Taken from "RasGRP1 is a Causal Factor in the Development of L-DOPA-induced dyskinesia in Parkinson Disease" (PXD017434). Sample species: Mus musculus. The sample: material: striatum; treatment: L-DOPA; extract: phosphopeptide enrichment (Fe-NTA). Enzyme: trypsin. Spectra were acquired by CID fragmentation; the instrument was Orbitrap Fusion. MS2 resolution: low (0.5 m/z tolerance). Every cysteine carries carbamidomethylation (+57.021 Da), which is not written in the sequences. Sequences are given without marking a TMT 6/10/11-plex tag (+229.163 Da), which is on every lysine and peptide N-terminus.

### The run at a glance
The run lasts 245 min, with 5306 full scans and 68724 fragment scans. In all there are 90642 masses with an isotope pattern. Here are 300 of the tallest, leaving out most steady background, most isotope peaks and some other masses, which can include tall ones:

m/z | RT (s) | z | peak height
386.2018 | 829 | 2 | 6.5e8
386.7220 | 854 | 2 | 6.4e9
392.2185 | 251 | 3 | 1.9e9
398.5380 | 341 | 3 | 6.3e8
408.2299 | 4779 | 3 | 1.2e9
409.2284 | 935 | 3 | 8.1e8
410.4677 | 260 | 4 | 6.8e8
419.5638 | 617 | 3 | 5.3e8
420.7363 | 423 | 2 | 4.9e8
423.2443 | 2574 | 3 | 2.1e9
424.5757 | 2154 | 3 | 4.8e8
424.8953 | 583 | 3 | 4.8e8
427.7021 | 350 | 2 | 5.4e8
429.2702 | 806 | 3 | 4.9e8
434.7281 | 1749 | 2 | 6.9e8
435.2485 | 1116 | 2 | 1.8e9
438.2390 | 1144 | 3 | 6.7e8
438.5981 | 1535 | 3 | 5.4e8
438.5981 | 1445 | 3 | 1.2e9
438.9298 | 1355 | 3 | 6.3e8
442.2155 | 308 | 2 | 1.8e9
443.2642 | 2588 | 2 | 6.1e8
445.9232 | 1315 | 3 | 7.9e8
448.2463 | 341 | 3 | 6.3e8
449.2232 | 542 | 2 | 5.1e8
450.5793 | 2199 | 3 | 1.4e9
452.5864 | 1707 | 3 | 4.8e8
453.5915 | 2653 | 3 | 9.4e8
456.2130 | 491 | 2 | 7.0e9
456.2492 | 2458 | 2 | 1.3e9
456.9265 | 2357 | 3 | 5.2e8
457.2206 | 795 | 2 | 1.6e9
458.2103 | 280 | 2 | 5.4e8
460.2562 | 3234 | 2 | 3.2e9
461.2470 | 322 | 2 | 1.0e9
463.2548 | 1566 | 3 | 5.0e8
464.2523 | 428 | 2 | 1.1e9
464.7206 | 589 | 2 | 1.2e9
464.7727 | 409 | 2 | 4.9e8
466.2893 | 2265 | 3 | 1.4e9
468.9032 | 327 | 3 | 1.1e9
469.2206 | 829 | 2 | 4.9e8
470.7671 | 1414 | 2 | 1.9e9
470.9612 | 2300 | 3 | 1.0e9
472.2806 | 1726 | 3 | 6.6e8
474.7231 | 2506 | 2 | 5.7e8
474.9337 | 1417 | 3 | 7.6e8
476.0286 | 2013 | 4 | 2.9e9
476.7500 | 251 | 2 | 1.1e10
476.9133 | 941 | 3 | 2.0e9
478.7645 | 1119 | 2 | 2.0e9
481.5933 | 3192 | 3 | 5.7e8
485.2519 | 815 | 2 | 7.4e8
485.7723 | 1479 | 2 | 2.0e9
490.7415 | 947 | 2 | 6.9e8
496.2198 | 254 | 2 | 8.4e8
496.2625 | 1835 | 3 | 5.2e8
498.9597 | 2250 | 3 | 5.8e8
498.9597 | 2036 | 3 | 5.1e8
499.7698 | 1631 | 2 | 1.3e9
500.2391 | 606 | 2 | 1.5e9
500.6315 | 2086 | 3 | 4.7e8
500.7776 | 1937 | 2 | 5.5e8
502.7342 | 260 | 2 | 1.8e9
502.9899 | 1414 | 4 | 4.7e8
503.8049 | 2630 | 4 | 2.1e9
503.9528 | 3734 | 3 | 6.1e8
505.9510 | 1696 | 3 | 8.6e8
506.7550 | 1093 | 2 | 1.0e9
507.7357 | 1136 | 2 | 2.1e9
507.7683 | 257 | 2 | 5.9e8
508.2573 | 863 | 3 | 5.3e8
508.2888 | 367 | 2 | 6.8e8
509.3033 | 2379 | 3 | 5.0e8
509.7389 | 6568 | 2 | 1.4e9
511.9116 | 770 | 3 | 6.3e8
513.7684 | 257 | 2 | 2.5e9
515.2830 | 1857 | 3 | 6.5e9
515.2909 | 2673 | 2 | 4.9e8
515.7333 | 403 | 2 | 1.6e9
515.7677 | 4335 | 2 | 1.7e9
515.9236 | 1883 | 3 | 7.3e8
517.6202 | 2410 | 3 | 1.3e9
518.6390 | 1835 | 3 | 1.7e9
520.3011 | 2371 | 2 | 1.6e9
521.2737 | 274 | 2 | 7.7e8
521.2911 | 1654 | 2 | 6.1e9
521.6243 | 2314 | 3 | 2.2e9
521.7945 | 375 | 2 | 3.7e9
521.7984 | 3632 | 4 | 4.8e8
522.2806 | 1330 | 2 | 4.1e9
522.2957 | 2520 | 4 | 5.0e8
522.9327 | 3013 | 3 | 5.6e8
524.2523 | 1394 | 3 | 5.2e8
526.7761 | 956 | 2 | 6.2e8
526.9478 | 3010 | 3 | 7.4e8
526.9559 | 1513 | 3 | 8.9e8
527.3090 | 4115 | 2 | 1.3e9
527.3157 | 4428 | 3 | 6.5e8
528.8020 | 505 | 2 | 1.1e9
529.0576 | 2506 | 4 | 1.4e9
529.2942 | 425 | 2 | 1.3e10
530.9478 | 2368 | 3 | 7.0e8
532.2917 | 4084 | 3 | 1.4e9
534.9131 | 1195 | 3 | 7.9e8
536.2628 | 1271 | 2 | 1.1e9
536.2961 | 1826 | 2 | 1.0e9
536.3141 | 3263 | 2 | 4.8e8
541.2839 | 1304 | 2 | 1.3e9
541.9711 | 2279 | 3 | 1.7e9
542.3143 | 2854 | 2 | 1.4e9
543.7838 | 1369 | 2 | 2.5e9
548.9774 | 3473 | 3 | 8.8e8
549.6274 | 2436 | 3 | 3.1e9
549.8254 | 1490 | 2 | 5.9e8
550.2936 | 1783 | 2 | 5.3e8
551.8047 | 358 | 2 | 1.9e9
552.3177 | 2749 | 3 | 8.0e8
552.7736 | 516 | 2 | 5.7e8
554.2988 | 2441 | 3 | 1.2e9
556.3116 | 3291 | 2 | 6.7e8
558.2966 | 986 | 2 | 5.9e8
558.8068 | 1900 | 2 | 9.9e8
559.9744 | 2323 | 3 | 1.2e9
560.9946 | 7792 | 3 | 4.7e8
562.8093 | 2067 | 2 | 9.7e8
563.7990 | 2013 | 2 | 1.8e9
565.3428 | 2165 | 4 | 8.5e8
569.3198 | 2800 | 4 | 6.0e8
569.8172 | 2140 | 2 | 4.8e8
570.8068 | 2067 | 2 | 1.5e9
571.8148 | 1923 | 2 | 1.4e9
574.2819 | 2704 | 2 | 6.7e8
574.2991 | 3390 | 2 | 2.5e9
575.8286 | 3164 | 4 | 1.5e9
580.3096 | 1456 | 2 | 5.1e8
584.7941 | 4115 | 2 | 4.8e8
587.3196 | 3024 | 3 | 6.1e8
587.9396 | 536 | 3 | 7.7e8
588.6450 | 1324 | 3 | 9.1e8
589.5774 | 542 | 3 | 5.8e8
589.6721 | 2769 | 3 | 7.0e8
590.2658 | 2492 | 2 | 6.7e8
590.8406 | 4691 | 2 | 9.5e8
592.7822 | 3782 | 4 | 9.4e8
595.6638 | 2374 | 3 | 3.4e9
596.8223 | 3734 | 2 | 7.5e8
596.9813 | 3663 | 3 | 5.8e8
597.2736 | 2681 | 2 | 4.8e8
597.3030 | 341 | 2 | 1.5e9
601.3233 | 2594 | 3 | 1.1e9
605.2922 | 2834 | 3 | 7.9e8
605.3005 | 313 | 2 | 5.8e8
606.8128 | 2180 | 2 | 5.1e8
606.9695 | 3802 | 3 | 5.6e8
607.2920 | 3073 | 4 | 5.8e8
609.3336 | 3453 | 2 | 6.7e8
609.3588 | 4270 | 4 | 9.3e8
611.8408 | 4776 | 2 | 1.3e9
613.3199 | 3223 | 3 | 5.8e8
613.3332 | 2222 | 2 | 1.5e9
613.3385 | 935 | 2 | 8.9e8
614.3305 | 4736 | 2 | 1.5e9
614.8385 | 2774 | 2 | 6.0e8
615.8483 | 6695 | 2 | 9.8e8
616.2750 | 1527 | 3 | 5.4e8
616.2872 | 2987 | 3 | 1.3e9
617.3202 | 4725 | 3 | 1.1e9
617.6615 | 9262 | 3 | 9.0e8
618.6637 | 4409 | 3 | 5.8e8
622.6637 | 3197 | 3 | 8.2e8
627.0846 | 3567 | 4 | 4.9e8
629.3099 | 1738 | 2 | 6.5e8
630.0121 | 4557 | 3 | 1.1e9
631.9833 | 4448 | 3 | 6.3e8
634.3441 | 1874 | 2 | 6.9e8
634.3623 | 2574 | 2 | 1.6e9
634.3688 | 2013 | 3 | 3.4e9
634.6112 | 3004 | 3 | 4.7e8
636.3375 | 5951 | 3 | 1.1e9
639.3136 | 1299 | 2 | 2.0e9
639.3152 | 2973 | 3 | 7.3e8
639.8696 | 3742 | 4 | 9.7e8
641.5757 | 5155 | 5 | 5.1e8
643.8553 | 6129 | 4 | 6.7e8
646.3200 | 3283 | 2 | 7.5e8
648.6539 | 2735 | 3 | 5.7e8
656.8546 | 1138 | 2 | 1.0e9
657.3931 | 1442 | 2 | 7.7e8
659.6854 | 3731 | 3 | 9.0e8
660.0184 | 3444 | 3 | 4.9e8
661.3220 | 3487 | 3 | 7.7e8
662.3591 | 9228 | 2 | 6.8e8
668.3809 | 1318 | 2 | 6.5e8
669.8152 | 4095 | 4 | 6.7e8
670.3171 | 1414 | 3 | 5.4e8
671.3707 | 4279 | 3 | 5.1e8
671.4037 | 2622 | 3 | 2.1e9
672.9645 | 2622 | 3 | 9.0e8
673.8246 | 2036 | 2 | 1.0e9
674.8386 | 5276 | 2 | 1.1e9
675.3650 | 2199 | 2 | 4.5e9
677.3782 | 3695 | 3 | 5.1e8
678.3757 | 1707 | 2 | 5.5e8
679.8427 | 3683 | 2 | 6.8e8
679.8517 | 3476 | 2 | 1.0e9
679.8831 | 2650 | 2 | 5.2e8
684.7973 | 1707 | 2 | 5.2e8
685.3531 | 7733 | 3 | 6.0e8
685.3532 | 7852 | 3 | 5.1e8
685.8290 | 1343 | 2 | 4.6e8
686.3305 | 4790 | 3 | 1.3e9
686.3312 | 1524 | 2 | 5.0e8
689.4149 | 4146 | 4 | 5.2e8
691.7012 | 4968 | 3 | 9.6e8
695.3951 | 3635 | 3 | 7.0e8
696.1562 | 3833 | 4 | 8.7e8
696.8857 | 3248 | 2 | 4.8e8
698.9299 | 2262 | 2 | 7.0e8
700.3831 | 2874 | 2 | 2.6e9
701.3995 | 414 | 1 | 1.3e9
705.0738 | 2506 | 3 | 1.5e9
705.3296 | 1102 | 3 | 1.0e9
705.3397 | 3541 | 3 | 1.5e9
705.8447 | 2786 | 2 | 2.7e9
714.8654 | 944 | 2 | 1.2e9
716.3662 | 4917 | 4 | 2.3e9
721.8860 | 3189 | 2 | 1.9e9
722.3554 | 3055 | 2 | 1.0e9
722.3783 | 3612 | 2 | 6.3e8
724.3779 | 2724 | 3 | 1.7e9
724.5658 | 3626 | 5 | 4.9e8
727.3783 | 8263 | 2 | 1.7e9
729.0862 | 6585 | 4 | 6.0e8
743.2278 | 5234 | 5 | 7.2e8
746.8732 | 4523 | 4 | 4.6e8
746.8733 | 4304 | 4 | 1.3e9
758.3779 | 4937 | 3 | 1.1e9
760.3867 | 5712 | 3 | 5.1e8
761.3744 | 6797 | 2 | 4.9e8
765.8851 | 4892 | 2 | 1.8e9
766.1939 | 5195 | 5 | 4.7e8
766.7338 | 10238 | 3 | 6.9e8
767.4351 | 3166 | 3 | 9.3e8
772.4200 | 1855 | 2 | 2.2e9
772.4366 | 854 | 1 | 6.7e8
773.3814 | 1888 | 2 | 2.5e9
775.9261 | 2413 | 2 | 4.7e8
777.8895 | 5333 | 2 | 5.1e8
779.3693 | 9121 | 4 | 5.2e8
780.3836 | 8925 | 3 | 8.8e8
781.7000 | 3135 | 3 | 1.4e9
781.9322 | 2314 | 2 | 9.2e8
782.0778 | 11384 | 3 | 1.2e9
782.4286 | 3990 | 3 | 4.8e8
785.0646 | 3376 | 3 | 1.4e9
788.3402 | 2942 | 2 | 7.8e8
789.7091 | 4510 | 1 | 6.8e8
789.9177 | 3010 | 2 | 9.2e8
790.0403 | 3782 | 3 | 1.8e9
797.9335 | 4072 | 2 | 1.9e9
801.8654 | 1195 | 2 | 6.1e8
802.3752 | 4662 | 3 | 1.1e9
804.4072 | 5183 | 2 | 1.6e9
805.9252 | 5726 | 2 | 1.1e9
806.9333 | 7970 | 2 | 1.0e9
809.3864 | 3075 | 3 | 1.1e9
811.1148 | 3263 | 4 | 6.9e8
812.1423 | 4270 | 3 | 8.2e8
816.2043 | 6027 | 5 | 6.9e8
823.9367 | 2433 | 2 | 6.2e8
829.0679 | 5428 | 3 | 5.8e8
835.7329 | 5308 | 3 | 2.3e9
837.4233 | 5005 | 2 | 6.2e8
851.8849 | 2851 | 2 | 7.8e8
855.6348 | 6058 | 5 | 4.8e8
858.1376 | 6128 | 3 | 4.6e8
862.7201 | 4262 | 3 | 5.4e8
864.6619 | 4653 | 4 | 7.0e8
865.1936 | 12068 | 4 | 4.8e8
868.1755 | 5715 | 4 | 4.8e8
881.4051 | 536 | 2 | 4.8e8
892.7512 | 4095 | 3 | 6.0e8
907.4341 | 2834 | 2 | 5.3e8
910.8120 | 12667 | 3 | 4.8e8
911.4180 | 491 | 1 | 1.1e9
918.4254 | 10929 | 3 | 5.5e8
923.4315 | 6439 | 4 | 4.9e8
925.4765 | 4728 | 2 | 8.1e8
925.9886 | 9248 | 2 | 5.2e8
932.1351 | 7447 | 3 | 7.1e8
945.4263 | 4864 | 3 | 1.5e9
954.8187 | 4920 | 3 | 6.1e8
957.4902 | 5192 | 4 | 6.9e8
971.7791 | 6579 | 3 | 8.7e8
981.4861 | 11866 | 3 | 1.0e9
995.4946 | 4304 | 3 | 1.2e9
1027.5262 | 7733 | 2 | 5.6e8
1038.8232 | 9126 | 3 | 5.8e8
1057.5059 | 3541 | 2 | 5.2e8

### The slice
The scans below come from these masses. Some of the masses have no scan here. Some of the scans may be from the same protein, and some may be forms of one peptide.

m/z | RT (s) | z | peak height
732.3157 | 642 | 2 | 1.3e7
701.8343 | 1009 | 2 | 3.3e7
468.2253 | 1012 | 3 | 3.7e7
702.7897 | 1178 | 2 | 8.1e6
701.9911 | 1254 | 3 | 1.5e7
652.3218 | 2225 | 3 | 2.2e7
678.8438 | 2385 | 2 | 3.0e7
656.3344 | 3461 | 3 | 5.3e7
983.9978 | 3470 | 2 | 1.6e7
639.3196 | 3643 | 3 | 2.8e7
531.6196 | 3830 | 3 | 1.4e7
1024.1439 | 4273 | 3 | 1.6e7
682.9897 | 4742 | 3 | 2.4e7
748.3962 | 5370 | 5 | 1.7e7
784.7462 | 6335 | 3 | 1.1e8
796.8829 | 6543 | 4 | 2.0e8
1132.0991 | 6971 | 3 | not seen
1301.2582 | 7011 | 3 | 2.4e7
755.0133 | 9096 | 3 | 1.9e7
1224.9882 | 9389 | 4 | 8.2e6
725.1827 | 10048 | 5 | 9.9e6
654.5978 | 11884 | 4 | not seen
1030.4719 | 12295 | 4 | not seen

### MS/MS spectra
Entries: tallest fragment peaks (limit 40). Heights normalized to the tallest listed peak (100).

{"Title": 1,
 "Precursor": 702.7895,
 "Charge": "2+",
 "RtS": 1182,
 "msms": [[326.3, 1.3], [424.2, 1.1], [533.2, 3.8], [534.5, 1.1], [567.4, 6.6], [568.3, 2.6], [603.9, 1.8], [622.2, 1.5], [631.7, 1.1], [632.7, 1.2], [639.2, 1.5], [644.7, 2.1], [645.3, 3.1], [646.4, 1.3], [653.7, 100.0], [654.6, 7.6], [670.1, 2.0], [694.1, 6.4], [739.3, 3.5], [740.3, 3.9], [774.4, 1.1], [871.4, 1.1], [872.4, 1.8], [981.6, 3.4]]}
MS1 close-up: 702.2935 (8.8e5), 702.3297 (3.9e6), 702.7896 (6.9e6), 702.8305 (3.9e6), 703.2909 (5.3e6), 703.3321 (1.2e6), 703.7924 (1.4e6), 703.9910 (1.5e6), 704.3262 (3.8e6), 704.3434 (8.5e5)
Peptide call: unknown

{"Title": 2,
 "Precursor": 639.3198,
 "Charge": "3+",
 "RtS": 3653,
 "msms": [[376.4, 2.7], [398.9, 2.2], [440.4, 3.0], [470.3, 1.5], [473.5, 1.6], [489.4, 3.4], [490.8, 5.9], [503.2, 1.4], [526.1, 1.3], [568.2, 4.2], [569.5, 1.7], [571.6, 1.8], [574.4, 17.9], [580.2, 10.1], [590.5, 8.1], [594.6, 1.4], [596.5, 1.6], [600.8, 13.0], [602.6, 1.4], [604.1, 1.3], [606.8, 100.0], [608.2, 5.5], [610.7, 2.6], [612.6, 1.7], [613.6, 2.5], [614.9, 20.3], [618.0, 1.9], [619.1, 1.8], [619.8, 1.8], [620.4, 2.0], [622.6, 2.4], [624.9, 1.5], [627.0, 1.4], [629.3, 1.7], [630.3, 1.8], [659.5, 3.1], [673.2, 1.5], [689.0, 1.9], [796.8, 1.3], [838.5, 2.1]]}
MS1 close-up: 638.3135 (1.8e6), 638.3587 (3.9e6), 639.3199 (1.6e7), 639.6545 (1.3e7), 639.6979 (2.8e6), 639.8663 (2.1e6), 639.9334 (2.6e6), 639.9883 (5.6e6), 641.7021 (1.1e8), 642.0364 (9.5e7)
Peptide call: SRES[+79.9663]S[+79.9663]PSHGLLK
P(correct): 0.70
Lower-ranked matches: S[+79.9663]RESS[+79.9663]PSHGLLK (0.20)
The doubt is over which residue is modified.
Protein: Deubiquitinating protein VCPIP1 (Vcpip1, Q8CDG3)
Annotation for the first candidate: y1 at 376.4; y5++ at 398.9; y2 at 489.4; y7++ at 490.8; y8++ or a3 at 574.4; b8-H3PO4++ at 580.2; parent-H3PO4+++ at 606.8; y4 at 659.5; b5-H3PO4 at 838.5

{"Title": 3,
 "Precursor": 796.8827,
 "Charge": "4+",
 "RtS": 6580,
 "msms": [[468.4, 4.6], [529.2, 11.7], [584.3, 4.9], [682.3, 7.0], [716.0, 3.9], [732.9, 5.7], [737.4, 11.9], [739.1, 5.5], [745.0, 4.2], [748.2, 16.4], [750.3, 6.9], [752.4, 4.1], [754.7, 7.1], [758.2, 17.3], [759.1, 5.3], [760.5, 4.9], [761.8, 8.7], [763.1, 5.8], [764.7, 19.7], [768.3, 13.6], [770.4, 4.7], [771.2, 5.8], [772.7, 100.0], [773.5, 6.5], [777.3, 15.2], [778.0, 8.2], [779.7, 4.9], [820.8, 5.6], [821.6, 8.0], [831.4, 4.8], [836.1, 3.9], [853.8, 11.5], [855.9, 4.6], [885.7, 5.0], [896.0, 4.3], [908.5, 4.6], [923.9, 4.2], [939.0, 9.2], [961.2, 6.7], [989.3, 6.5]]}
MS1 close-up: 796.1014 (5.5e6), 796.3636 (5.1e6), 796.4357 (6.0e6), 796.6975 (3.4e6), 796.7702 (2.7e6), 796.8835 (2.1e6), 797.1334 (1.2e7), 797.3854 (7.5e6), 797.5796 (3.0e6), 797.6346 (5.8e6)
Peptide call: no confident match

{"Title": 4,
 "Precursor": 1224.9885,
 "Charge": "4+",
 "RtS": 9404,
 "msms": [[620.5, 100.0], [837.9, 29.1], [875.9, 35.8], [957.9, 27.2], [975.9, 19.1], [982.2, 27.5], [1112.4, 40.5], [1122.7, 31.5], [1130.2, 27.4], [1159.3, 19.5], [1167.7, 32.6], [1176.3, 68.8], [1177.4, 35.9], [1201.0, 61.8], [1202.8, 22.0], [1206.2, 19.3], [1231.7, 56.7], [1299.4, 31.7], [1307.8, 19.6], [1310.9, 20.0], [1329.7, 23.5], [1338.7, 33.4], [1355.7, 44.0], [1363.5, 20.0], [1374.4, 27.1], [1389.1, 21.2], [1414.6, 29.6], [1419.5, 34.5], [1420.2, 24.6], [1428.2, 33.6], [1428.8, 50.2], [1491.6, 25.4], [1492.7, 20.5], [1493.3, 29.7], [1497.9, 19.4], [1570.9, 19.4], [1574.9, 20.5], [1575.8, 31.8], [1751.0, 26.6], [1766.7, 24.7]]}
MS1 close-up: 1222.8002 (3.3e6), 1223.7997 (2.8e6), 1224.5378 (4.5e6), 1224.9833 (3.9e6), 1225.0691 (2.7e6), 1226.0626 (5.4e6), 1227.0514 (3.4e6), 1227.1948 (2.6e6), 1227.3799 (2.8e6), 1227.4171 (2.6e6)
Peptide call: NFEPEEEEEEEEYEEEDEEYEEEEEEESS[+79.9663]EAGNKR picked at isotope +1
P(correct): 0.35
Lower-ranked matches: NFEPEEEEEEEEYEEEDEEYEEEEEEES[+79.9663]SEAGNKR picked at isotope +1 (0.35); NFEPEEEEEEEEYEEEDEEY[+79.9663]EEEEEEESSEAGNKR picked at isotope +1 (0.15)
The doubt is over which residue is modified.
Protein: [F-actin]-monooxygenase MICAL3 (Mical3, Q8CJ19)
Annotation for the first candidate: b3 at 620.5; y15-H3PO4++ at 982.2; y16++ at 1112.4; y19++ at 1299.4; y29+++ at 1307.8; y20++ at 1363.5; y21++ at 1428.2; b10 at 1491.6; y12-H3PO4 at 1575.8

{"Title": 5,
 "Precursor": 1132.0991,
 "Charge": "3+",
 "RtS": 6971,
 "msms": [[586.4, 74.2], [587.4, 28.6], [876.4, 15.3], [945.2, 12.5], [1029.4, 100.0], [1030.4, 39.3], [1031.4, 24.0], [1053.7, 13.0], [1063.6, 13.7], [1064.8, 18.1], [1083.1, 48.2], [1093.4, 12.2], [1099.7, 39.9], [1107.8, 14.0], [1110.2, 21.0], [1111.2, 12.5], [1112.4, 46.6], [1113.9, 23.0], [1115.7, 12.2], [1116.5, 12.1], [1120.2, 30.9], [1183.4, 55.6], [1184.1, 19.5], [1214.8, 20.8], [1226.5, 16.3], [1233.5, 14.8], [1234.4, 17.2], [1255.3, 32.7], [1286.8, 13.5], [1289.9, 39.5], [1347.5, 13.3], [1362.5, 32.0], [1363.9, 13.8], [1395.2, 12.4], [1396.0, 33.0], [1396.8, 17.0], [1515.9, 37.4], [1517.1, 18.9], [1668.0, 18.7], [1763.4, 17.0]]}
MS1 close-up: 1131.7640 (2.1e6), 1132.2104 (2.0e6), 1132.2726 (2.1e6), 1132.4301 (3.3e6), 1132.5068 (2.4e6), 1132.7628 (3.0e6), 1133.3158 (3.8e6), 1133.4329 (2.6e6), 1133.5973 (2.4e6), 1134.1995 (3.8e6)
Peptide call: ENS[+79.9663]MEEPEEMDSQDAETTNTTEPMDHS picked at isotope +1
P(correct): 0.85
Protein: Deubiquitinating protein VCPIP1 (Vcpip1, Q8CDG3)
Annotation: y5 at 586.4; y5 isotope at 587.4; b6 at 1029.4; b6 isotope at 1030.4; y21++ at 1183.4; y11 at 1233.5; b8 at 1255.3; b20++ at 1289.9; y12 at 1362.5

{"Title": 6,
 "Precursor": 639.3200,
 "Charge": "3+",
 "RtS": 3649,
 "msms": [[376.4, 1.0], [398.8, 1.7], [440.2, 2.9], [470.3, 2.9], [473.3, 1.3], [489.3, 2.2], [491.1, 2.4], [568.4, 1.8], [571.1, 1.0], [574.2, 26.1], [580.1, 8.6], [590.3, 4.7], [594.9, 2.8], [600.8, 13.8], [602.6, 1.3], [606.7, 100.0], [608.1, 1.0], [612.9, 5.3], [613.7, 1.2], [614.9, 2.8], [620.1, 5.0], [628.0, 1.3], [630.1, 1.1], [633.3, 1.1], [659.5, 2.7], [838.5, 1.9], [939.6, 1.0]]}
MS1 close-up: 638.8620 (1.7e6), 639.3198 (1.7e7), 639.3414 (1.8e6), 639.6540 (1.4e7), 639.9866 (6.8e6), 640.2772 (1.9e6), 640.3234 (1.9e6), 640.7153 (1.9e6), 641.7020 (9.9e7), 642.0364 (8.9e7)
Peptide call: SRES[+79.9663]S[+79.9663]PSHGLLK
P(correct): 0.45
Lower-ranked matches: S[+79.9663]RESS[+79.9663]PSHGLLK (0.30); SRESS[+79.9663]PS[+79.9663]HGLLK (0.05); S[+79.9663]RES[+79.9663]SPSHGLLK (0.05)
The doubt is over which residue is modified.
Protein: Deubiquitinating protein VCPIP1 (Vcpip1, Q8CDG3)
Annotation for the first candidate: y2 at 489.3; y7++ at 491.1; y8++ or a3 at 574.2; b8-H3PO4++ at 580.1; parent-H3PO4+++ at 606.7; y4 at 659.5

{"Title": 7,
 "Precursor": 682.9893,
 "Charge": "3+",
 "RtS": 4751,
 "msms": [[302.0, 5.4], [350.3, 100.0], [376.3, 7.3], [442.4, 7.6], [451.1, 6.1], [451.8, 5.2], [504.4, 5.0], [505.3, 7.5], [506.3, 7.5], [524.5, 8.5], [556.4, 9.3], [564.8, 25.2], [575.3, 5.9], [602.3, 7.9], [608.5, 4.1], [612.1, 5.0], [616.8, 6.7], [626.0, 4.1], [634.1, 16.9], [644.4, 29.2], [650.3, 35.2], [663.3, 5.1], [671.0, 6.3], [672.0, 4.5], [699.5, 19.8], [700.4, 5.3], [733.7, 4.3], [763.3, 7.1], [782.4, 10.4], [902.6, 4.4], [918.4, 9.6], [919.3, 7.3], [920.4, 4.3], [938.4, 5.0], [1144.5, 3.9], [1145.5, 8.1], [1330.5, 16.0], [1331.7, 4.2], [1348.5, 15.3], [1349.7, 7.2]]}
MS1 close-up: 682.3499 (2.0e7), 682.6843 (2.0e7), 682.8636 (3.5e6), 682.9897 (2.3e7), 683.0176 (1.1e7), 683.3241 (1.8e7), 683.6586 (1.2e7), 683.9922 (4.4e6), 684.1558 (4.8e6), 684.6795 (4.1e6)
Peptide call: GTS[+79.9663]QVSS[+79.9663]PSQPPEK
P(correct): 0.40
Lower-ranked matches: GT[+79.9663]SQVSS[+79.9663]PSQPPEK (0.25); GTS[+79.9663]QVS[+79.9663]SPSQPPEK (0.15); GT[+79.9663]SQVS[+79.9663]SPSQPPEK (0.10)
The doubt is over which residue is modified.
Protein: [F-actin]-monooxygenase MICAL3 (Mical3, Q8CJ19)
Annotation for the first candidate: y4++ at 350.3; y1 at 376.3; y2 at 505.3; y7++ at 506.3; b10-H3PO4++ at 626.0; y10-H3PO4++ at 634.1; parent-H3PO4+++ at 650.3; y4 at 699.5; y4 isotope at 700.4; b5 at 782.4; b7-H3PO4 at 938.4; b10-H2O at 1330.5; b10 at 1348.5

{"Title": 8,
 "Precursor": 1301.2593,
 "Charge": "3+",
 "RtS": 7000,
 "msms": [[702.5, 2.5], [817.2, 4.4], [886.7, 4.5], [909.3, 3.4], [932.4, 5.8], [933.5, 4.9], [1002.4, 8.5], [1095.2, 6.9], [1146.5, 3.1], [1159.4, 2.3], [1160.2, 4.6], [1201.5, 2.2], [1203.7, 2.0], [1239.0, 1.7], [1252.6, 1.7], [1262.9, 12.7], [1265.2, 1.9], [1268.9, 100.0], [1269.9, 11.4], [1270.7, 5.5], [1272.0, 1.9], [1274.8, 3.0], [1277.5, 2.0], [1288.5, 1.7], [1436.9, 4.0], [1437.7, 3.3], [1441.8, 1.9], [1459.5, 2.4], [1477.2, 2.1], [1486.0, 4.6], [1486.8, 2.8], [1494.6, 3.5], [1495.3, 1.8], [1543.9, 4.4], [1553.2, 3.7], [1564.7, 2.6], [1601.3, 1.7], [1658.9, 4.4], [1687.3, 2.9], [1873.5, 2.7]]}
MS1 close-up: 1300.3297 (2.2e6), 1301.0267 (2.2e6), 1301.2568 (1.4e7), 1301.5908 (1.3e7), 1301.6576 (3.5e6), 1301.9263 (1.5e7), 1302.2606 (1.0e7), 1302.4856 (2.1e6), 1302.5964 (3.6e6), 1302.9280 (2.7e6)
Peptide call: GGQDDDDAETGLT[+79.9663]EGEGEGEEEKEPENLGK
P(correct): 0.50
Lower-ranked matches: GGQDDDDAET[+79.9663]GLTEGEGEGEEEKEPENLGK (0.35)
The doubt is over which residue is modified.
Protein: Synaptotagmin-2 (Syt2, P46097)
Annotation for the first candidate: b6 at 817.2; y6 at 886.7; b7 at 932.4; y14++ at 1002.4; y16++ at 1095.2; parent-H3PO4+++ at 1268.9; y23-H3PO4++ at 1436.9; b24-H3PO4++ at 1459.5; y23++ at 1486.0; y24-H3PO4++ at 1494.6

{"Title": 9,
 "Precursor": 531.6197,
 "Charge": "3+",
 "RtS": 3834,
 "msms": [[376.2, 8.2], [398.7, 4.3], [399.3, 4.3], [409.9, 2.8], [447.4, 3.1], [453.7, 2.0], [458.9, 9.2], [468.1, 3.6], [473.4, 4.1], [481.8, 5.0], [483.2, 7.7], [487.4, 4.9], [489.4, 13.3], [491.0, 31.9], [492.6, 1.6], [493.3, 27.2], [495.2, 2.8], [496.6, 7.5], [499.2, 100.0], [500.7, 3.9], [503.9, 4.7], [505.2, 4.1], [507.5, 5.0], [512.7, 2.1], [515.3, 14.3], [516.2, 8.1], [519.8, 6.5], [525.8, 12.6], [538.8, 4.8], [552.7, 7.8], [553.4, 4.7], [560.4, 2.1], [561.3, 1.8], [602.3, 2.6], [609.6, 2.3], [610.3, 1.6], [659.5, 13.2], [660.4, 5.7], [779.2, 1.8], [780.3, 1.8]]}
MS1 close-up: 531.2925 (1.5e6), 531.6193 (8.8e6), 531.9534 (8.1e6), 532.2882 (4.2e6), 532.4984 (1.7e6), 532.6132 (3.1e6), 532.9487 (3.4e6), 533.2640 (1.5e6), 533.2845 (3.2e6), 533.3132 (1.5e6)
Peptide call: ESS[+79.9663]PSHGLLK
P(correct): 0.80
Lower-ranked matches: ES[+79.9663]SPSHGLLK (0.15)
The doubt is over which residue is modified.
Protein: Deubiquitinating protein VCPIP1 (Vcpip1, Q8CDG3)
Annotation for the first candidate: y1 at 376.2; b7-H3PO4++ at 447.4; b6-H2O++ at 458.9; y2 at 489.4; y7++ at 491.0; parent-H3PO4+++ at 499.2; b8-H3PO4++ at 503.9; b3-H3PO4 at 515.3; b9-H3PO4++ at 560.4; y3 at 602.3; y4 at 659.5; y4 isotope at 660.4

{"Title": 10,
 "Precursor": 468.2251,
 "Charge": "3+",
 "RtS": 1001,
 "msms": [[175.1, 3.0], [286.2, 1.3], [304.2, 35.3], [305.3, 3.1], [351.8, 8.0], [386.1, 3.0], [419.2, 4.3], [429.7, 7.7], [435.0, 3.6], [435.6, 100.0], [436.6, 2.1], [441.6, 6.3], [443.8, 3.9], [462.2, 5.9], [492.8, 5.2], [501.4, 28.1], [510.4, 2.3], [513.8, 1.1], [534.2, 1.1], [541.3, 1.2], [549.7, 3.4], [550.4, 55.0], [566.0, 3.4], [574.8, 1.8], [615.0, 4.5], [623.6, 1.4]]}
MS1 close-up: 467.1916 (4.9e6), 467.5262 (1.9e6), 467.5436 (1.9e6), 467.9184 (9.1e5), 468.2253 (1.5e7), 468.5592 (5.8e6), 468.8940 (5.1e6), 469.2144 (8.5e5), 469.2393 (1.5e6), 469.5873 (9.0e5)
Peptide call: KDS[+79.9663]DDER
P(correct): 0.99
Protein: GTPase-activating protein and VPS9 domain-containing protein 1 (Gapvd1, Q6PAR5)
Annotation: y1 at 175.1; y2 at 304.2; y3 at 419.2; parent-H3PO4+++ at 435.6; b4-H3PO4++ at 443.8; b4++ at 492.8; b5-H3PO4++ at 501.4; y4 at 534.2; b5++ at 550.4; b6-H3PO4++ at 566.0; b6++ at 615.0

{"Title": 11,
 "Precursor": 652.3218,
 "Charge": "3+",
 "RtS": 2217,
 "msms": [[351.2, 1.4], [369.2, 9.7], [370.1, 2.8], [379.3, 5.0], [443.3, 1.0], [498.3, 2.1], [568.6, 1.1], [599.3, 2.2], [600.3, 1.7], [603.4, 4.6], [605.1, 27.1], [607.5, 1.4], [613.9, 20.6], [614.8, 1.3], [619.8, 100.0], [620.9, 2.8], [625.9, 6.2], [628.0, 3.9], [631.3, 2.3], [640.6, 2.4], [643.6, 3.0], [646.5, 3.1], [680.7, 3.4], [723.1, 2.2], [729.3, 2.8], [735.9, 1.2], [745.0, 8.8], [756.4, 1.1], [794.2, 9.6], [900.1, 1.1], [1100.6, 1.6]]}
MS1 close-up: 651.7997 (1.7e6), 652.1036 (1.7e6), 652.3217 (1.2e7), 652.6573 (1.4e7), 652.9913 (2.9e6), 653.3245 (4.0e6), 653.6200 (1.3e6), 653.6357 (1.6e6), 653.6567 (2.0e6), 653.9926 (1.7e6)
Peptide call: KTS[+79.9663]QSEEEEPPR
P(correct): 0.70
Lower-ranked matches: KT[+79.9663]SQSEEEEPPR (0.15)
The doubt is over which residue is modified.
Protein: [F-actin]-monooxygenase MICAL3 (Mical3, Q8CJ19)
Annotation for the first candidate: y3 at 369.2; y3 isotope at 370.1; y4 at 498.3; parent-H3PO4+++ at 619.8; parent-H2O+++ at 646.5; b8-H3PO4++ at 680.7; b8++ at 729.3; b9-H3PO4++ at 745.0; y6 at 756.4; b9++ at 794.2; y9 at 1100.6

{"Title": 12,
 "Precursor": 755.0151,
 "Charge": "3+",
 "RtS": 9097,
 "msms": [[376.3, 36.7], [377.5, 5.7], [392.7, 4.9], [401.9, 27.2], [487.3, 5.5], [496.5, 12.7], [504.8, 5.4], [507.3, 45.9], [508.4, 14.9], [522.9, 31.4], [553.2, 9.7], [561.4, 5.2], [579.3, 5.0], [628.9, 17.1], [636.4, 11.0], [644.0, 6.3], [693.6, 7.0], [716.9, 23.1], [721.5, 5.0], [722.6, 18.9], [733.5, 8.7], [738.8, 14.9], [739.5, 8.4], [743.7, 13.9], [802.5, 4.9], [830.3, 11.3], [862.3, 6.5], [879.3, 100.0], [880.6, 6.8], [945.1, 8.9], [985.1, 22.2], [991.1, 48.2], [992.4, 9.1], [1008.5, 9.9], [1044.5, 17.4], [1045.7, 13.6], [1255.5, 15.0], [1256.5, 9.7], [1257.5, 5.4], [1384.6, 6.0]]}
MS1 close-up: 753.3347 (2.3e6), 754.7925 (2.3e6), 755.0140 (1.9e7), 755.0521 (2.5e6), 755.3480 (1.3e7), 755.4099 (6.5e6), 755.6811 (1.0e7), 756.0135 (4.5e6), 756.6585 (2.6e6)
Peptide call: not identified

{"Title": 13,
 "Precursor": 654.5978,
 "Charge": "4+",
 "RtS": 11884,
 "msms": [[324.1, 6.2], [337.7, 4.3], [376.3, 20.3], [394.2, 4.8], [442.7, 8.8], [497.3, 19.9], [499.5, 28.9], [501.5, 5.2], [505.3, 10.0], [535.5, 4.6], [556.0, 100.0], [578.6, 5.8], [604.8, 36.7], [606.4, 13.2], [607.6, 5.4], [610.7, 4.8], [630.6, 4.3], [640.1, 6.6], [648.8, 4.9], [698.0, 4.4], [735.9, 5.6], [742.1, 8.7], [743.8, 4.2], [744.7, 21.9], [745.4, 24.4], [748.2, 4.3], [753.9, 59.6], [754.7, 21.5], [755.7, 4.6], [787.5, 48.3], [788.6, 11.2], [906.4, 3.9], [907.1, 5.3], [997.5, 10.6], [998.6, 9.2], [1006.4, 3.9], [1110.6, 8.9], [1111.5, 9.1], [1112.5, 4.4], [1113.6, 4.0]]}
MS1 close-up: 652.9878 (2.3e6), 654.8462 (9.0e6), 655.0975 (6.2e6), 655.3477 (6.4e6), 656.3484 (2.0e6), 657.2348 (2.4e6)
Peptide call: unassigned

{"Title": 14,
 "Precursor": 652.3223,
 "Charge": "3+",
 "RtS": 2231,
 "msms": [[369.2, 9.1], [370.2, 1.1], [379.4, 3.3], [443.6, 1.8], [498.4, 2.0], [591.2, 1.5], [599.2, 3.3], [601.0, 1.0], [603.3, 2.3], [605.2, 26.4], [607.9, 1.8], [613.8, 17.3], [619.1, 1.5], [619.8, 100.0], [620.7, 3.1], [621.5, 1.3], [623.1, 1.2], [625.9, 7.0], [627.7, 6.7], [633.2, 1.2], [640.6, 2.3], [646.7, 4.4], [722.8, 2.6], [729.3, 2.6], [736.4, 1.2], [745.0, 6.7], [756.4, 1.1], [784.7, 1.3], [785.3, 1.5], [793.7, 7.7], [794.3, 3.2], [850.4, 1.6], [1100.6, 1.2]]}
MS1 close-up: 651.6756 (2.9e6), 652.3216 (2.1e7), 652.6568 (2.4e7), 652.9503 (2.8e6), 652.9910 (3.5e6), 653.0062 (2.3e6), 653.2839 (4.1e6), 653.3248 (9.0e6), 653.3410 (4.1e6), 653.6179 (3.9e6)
Peptide call: KTS[+79.9663]QSEEEEPPR
P(correct): 0.70
Lower-ranked matches: KT[+79.9663]SQSEEEEPPR (0.15); KTSQS[+79.9663]EEEEPPR (0.10)
The doubt is over which residue is modified.
Protein: [F-actin]-monooxygenase MICAL3 (Mical3, Q8CJ19)
Annotation for the first candidate: y3 at 369.2; y3 isotope at 370.2; y4 at 498.4; parent-H3PO4+++ at 619.8; parent-H2O+++ at 646.7; b8++ at 729.3; b9-H3PO4++ at 745.0; y6 at 756.4; b10-H3PO4++ at 793.7; y9 at 1100.6

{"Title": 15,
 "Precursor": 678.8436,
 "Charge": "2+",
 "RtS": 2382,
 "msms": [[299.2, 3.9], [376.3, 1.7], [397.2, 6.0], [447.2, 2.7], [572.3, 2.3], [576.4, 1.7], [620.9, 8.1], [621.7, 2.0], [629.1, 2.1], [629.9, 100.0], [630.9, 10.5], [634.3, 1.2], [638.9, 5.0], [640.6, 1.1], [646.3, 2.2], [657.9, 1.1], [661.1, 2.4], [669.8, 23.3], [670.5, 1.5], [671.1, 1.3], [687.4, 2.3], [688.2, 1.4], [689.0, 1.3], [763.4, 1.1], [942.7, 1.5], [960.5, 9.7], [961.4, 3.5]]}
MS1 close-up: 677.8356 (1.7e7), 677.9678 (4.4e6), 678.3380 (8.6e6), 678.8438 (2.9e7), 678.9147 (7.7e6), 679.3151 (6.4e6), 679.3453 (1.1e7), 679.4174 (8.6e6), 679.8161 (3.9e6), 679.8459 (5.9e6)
Peptide call: S[+79.9663]PGTEEAK
P(correct): 0.99
Protein: [F-actin]-monooxygenase MICAL3 (Mical3, Q8CJ19) (or a close relative)
Annotation: y1 at 376.3; b1 at 397.2; y2 at 447.2; y3 at 576.4; parent-H3PO4++ at 629.9; b4-H2O at 634.3; parent-H2O++ at 669.8; y4-H2O at 687.4; b5-H2O at 763.4; y7 at 960.5; y7 isotope at 961.4

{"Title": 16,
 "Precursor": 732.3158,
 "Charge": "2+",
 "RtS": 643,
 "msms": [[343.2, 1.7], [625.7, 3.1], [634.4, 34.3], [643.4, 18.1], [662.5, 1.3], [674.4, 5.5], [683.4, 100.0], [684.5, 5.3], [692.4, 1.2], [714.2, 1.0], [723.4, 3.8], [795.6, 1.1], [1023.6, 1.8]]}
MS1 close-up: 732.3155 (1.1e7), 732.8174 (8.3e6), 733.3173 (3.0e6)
Peptide call: GAS[+79.9663]SREGS[+79.9663]PAR
P(correct): 0.25
Lower-ranked matches: GASS[+79.9663]REGS[+79.9663]PAR (0.25); GAS[+79.9663]S[+79.9663]REGSPAR (0.05)
The doubt is over which residue is modified.
Protein: BAG family molecular chaperone regulator 3 (Bag3, Q9JLV1), if the peptide is right
Annotation for the first candidate: y3 at 343.2; parent-H3PO4++ at 683.4; parent-H2O++ at 723.4; b8-H3PO4 at 1023.6

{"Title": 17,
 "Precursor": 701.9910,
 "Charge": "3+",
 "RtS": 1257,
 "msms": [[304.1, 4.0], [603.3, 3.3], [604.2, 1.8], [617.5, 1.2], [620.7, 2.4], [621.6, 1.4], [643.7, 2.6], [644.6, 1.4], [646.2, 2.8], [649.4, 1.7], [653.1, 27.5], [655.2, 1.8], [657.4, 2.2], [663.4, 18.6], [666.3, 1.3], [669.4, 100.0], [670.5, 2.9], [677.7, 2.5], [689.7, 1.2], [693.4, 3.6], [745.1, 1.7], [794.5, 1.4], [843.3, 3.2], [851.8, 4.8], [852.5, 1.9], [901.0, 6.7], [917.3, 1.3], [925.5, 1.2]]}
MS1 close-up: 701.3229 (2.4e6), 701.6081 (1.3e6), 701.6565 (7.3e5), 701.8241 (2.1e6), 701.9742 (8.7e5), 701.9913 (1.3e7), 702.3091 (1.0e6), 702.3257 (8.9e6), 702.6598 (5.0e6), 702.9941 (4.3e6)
Peptide call: GET[+79.9663]EERKDSDDER
P(correct): 0.75
Lower-ranked matches: GETEERKDS[+79.9663]DDER (0.15)
The doubt is over which residue is modified.
Protein: GTPase-activating protein and VPS9 domain-containing protein 1 (Gapvd1, Q6PAR5)
Annotation for the first candidate: y2 at 304.1; y5-H2O at 603.3; parent-H3PO4+++ at 669.4; b8-H3PO4++ at 693.4; b10++ at 843.3; b11-H3PO4++ at 851.8

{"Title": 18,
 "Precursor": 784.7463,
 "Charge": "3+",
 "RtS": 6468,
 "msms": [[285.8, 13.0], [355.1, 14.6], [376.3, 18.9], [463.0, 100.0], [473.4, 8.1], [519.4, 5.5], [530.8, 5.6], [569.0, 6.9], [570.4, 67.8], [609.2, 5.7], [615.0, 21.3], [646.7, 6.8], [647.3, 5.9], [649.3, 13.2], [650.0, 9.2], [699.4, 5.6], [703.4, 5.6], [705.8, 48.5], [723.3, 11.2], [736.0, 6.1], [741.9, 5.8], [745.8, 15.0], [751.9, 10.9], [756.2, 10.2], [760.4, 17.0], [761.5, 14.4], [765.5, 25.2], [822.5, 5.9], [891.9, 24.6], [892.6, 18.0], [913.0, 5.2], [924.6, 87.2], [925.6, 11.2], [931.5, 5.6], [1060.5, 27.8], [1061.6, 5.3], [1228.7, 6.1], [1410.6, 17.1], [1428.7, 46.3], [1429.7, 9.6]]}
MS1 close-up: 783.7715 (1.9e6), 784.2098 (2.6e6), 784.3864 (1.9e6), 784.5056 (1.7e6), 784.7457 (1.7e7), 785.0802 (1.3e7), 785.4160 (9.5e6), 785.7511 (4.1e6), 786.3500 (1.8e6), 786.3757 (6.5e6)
Peptide call: SAT[+79.9663]PPPAEPASLPQEPPK
P(correct): 0.80
Lower-ranked matches: S[+79.9663]ATPPPAEPASLPQEPPK (0.20)
The doubt is over which residue is modified.
Protein: Ras GTPase-activating protein-binding protein 2 (G3bp2, P97379)
Annotation for the first candidate: y3++ at 285.8; y1 at 376.3; y6++ at 463.0; y2 at 473.4; y7++ at 519.4; y3 at 570.4; b11-H3PO4++ at 609.2; b10++ at 615.0; y10++ at 646.7; b11-H2O++ or b4-NH3 at 649.3; y4 at 699.4; b12-H2O++ at 705.8; b15++ at 891.9; y15++ at 892.6; y6 at 924.6; y6 isotope at 925.6; b7 at 931.5; b8 at 1060.5; b8 isotope at 1061.6; b10 at 1228.7; b12-H2O at 1410.6; b12 at 1428.7; b12 isotope at 1429.7

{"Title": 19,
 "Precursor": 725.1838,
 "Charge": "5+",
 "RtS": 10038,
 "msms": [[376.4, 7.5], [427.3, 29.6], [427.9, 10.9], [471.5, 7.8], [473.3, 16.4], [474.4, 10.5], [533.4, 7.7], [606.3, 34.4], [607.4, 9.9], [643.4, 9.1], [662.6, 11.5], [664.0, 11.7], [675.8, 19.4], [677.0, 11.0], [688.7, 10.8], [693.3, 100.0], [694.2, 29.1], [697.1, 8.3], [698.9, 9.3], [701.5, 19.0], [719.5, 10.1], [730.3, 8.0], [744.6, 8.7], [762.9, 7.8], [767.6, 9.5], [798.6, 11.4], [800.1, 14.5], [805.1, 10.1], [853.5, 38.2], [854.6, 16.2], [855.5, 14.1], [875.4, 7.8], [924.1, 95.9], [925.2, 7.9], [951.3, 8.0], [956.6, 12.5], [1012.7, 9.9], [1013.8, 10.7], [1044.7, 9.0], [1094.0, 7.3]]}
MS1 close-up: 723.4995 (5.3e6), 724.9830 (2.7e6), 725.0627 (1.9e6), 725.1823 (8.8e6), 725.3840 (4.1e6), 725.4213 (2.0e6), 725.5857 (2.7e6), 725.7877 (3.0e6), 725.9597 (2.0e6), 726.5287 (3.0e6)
Peptide call: SYS[+79.9663]VDKS[+79.9663]PQDEGLCLLKPPSVPK picked at isotope +1
P(correct): 0.35
Lower-ranked matches: S[+79.9663]YSVDKS[+79.9663]PQDEGLCLLKPPSVPK picked at isotope +1 (0.30); SY[+79.9663]SVDKS[+79.9663]PQDEGLCLLKPPSVPK picked at isotope +1 (0.10); S[+79.9663]YS[+79.9663]VDKSPQDEGLCLLKPPSVPK picked at isotope +1 (0.05)
The doubt is over which residue is modified.
Protein: [F-actin]-monooxygenase MICAL3 (Mical3, Q8CJ19)
Annotation for the first candidate: y1 at 376.4; y6++ at 427.3; y2 at 473.3; y7++ at 606.3; y8++ at 662.6; b7++ or b8-H3PO4++ at 693.3; y6 at 853.5; y6 isotope at 854.6; b12++ at 956.6

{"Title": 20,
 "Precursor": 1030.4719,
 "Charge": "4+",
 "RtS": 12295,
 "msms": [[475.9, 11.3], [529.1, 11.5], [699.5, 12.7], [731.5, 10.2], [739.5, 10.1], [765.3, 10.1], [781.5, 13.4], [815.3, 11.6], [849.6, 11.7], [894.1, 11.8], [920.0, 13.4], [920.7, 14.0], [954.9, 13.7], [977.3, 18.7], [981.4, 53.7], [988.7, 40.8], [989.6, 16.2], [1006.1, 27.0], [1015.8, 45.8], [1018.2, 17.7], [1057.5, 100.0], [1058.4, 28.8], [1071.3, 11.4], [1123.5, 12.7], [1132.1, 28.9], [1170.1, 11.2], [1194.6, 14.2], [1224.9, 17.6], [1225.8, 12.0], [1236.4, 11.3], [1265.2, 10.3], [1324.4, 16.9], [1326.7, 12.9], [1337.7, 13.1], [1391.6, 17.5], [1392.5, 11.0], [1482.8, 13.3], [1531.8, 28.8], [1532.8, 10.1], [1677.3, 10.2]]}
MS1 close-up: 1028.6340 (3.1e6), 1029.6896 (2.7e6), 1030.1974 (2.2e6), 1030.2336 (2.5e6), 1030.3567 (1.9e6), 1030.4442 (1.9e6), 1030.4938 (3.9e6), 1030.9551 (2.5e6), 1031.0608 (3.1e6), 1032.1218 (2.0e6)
Peptide call: ESGLDYYPPSQYLLPVLEQDGAENTQDS[+79.9663]PDGPASR picked at isotope +1
P(correct): 0.70
Lower-ranked matches: ESGLDYYPPSQYLLPVLEQDGAEN[+0.9840]TQDS[+79.9663]PDGPASR (0.05)
Deamidation and a 13C precursor both add about 1 Da.
Protein: E3 ubiquitin-protein ligase LRSAM1 (Lrsam1, Q80ZI6), if the peptide is right
Annotation for the first candidate: y7 at 699.5; b5 at 731.5; y18++ or b15++ at 977.3; y9 at 981.4; parent-H3PO4++++ at 1006.1; b7 at 1057.5; b7 isotope at 1058.4; y21++ at 1132.1; y12 or b22-H2O++ at 1324.4; y24++ at 1326.7; y27++ at 1482.8

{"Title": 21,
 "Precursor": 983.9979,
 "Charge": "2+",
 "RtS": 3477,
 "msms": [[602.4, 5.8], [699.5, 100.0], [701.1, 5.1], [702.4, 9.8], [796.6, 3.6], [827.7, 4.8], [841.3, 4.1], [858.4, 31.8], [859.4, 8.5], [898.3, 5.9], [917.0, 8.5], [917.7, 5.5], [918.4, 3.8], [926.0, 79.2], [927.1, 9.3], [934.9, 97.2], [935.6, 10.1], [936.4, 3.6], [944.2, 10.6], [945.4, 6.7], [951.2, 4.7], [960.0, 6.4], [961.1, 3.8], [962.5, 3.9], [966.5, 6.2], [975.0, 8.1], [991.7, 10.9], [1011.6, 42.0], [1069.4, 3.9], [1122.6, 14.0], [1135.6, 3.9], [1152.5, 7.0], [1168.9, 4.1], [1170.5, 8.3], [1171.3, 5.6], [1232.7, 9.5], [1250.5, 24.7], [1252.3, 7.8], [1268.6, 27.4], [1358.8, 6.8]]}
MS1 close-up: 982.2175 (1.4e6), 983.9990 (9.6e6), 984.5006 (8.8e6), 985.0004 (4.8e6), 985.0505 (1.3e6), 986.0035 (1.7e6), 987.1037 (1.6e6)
Peptide call: GTSQVSS[+79.9663]PSQPPEK
P(correct): 0.70
Lower-ranked matches: GTSQVS[+79.9663]SPSQPPEK (0.20)
The doubt is over which residue is modified.
Protein: [F-actin]-monooxygenase MICAL3 (Mical3, Q8CJ19)
Annotation for the first candidate: y3 at 602.4; y4 at 699.5; b5 at 702.4; y5 at 827.7; b7-H3PO4 at 858.4; b7-H3PO4 isotope at 859.4; parent-H3PO4++ at 934.9; parent-H2O++ at 975.0; y7 at 1011.6; b9-H2O at 1122.6; b10-H3PO4 at 1170.5; b10-H2O at 1250.5; b10 at 1268.6

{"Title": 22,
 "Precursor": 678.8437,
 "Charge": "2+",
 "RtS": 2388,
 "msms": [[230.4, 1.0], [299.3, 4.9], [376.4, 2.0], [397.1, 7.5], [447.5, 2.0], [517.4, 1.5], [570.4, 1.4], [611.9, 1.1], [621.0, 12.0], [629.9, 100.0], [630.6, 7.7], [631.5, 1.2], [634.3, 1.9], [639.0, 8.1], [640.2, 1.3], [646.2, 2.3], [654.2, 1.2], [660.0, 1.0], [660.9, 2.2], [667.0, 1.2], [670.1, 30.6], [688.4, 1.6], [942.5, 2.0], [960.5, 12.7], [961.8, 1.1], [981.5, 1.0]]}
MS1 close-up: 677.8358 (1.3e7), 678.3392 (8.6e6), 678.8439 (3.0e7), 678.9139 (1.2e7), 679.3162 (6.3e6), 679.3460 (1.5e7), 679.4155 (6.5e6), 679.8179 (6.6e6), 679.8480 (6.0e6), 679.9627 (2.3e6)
Same precursor as scan 15 and at about the same time. Recurring here: scan 15's b1, y1 and y7.
Peptide call: S[+79.9663]PGTEEAK
P(correct): 0.90
Protein: [F-actin]-monooxygenase MICAL3 (Mical3, Q8CJ19) (or a close relative)
Annotation: y1 at 376.4; b1 at 397.1; parent-H3PO4++ at 629.9; parent-H2O++ at 670.1; y7 at 960.5

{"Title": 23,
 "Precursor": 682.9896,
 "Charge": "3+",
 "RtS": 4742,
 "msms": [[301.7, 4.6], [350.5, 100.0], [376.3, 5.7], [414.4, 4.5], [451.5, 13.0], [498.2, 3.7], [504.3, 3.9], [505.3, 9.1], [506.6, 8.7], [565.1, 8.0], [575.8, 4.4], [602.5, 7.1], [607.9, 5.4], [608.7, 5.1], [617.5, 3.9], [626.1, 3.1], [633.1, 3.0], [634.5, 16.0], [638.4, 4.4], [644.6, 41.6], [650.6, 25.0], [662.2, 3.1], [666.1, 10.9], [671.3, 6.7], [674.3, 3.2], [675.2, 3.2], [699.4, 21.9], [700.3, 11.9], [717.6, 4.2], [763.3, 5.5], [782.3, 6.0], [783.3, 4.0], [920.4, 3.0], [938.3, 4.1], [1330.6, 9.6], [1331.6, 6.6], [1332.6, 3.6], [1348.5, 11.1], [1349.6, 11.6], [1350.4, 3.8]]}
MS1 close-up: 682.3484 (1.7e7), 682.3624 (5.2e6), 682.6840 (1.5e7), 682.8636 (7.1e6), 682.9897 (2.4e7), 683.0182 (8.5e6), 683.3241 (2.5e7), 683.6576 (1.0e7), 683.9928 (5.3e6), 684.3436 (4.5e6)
Peptide call: GTS[+79.9663]QVSS[+79.9663]PSQPPEK
P(correct): 0.50
Lower-ranked matches: GT[+79.9663]SQVSS[+79.9663]PSQPPEK (0.25); GTS[+79.9663]QVS[+79.9663]SPSQPPEK (0.10); GT[+79.9663]SQVS[+79.9663]SPSQPPEK (0.05)
The doubt is over which residue is modified.
Protein: [F-actin]-monooxygenase MICAL3 (Mical3, Q8CJ19)
Annotation for the first candidate: y3++ at 301.7; y4++ at 350.5; y1 at 376.3; y5++ at 414.4; y2 at 505.3; y7++ at 506.6; b10-H3PO4++ at 626.1; parent-H3PO4+++ at 650.6; y4 at 699.4; y4 isotope at 700.3; b5 at 782.3; b10 at 1348.5; b10 isotope at 1349.6

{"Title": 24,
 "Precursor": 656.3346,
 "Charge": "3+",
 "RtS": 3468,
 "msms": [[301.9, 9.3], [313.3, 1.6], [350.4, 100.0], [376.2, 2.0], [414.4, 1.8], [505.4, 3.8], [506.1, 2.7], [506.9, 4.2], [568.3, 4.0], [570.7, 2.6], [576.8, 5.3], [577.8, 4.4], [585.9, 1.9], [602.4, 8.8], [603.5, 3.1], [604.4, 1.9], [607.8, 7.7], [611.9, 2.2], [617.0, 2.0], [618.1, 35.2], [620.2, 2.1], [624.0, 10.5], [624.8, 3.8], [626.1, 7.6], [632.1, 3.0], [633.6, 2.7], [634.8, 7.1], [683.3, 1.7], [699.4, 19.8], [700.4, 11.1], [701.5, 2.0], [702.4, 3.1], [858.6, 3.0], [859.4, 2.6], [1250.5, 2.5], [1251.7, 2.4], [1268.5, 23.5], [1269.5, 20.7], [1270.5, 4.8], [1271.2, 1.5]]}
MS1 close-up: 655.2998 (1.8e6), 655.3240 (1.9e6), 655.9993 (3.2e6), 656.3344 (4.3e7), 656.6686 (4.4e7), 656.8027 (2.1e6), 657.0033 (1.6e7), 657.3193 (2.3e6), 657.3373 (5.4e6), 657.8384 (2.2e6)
Peptide call: GTSQVSS[+79.9663]PSQPPEK
P(correct): 0.70
Lower-ranked matches: GTSQVS[+79.9663]SPSQPPEK (0.20)
The doubt is over which residue is modified.
Protein: [F-actin]-monooxygenase MICAL3 (Mical3, Q8CJ19)
Annotation for the first candidate: y3++ at 301.9; y4++ at 350.4; y1 at 376.2; y2 at 505.4; b9++ at 570.7; y3 at 602.4; y3 isotope at 603.5; parent-H3PO4+++ at 624.0; y4 at 699.4; y4 isotope at 700.4; b5 at 702.4; b7-H3PO4 at 858.6; b10 at 1268.5; b10 isotope at 1269.5

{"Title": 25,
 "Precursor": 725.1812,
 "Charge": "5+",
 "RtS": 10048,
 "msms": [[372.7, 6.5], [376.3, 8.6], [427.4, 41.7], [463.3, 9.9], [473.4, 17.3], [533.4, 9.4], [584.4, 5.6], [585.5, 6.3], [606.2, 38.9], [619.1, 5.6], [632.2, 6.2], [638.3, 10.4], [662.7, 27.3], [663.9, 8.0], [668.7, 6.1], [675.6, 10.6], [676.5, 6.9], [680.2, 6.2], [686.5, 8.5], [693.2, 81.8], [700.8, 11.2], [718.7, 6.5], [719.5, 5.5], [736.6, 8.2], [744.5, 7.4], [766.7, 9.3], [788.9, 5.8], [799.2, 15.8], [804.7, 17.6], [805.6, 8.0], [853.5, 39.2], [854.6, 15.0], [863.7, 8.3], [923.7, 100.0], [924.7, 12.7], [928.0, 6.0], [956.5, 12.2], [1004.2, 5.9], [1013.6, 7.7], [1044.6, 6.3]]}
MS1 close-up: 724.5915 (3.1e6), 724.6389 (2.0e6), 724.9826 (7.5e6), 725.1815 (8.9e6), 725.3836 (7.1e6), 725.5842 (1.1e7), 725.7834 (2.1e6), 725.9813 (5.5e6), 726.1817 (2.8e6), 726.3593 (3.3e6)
Peptide call: SYS[+79.9663]VDKS[+79.9663]PQDEGLCLLKPPSVPK picked at isotope +1
P(correct): 0.40
Lower-ranked matches: S[+79.9663]YSVDKS[+79.9663]PQDEGLCLLKPPSVPK picked at isotope +1 (0.30); SY[+79.9663]SVDKS[+79.9663]PQDEGLCLLKPPSVPK picked at isotope +1 (0.10); S[+79.9663]YS[+79.9663]VDKSPQDEGLCLLKPPSVPK picked at isotope +1 (0.05)
The doubt is over which residue is modified.
Protein: [F-actin]-monooxygenase MICAL3 (Mical3, Q8CJ19)
Annotation for the first candidate: y1 at 376.3; y6++ at 427.4; y2 at 473.4; y7++ at 606.2; y8++ at 662.7; b7++ or b8-H3PO4++ at 693.2; y10++ at 799.2; y6 at 853.5; y6 isotope at 854.6; b10++ at 863.7; b17+++ at 923.7; b11++ at 928.0; b12++ at 956.5

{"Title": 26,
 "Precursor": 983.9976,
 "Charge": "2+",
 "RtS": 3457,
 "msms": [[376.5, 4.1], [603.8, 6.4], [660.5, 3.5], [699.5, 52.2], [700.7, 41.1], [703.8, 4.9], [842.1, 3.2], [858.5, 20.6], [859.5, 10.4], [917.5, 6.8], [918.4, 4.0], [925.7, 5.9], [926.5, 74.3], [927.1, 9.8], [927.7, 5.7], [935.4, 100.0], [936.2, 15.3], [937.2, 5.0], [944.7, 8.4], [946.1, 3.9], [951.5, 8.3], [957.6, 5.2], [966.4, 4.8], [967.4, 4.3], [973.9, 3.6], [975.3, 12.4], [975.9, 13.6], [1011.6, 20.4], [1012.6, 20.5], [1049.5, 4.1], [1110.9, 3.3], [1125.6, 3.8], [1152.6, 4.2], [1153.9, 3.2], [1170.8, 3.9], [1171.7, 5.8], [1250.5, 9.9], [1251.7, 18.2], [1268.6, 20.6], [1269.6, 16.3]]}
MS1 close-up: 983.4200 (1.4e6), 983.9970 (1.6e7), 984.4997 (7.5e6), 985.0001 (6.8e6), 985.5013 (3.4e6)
Peptide call: GTSQVSS[+79.9663]PSQPPEK
P(correct): 0.55
Lower-ranked matches: GTSQVS[+79.9663]SPSQPPEK (0.25)
The doubt is over which residue is modified.
Protein: [F-actin]-monooxygenase MICAL3 (Mical3, Q8CJ19)
Annotation for the first candidate: y1 at 376.5; y4 at 699.5; b7-H3PO4 at 858.5; b7-H3PO4 isotope at 859.5; parent-H3PO4++ at 935.4; parent-H2O++ at 975.3; parent-NH3++ at 975.9; y7 at 1011.6; b10-H3PO4 at 1170.8; b10-H2O at 1250.5; b10-NH3 at 1251.7; b10 at 1268.6; b10 isotope at 1269.6

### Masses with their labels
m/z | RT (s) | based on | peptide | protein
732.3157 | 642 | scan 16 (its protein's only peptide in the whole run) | GAS[+79.9663]SREGS[+79.9663]PAR (only a guess) | Bag3, if the peptide is right (rests on one peptide)
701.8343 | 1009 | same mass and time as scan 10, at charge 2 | KDS[+79.9663]DDER | Gapvd1
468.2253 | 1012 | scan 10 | KDS[+79.9663]DDER | Gapvd1
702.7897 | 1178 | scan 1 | no label | -
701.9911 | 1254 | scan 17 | GET[+79.9663]EERKDSDDER (site uncertain) | Gapvd1
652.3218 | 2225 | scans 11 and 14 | KTS[+79.9663]QSEEEEPPR (site uncertain) | Mical3
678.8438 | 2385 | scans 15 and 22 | S[+79.9663]PGTEEAK | Mical3 (or a close relative)
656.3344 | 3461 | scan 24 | GTSQVSS[+79.9663]PSQPPEK (site uncertain) | Mical3
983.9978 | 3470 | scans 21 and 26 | GTSQVSS[+79.9663]PSQPPEK (site uncertain) | Mical3
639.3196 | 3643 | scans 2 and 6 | SRES[+79.9663]S[+79.9663]PSHGLLK (site uncertain) | Vcpip1
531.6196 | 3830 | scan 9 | ESS[+79.9663]PSHGLLK (site uncertain) | Vcpip1
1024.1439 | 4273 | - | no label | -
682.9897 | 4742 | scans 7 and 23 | GTS[+79.9663]QVSS[+79.9663]PSQPPEK (site uncertain) | Mical3
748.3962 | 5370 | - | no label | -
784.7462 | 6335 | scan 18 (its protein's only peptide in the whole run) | SAT[+79.9663]PPPAEPASLPQEPPK (site uncertain) | G3bp2 (rests on one peptide)
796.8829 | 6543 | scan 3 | no label | -
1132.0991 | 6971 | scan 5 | ENS[+79.9663]MEEPEEMDSQDAETTNTTEPMDHS picked at isotope +1 | Vcpip1
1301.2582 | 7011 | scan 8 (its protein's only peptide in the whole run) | GGQDDDDAETGLT[+79.9663]EGEGEGEEEKEPENLGK (site uncertain) | Syt2 (rests on one peptide)
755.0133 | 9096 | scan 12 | no label | -
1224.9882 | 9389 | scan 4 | NFEPEEEEEEEEYEEEDEEYEEEEEEESS[+79.9663]EAGNKR picked at isotope +1 (site uncertain) | Mical3
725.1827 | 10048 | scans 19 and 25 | SYS[+79.9663]VDKS[+79.9663]PQDEGLCLLKPPSVPK picked at isotope +1 (site uncertain) | Mical3
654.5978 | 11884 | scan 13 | no label | -
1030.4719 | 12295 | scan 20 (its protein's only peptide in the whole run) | ESGLDYYPPSQYLLPVLEQDGAENTQDS[+79.9663]PDGPASR picked at isotope +1 (uncertain) | Lrsam1, if the peptide is right (rests on one peptide)

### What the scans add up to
- Scans 2, 5, 6 and 9: 3 peptides of Deubiquitinating protein VCPIP1 (Vcpip1, Q8CDG3). These scans cover residues 993-1004 and 1194-1220 of its 1220 residues.
- Scans 4, 7, 11, 14, 15, 19, 21, 22, 23, 24, 25 and 26: 5 peptides of [F-actin]-monooxygenase MICAL3 (Mical3, Q8CJ19). These scans cover residues 683-694, 986-1020, 1148-1161, 1171-1178 and 1363-1385 of its 1993 residues. 1 of the peptides could also come from a close relative.
- Scans 10 and 17: 2 peptides of GTPase-activating protein and VPS9 domain-containing protein 1 (Gapvd1, Q6PAR5). These scans cover residues 956-968 of its 1458 residues.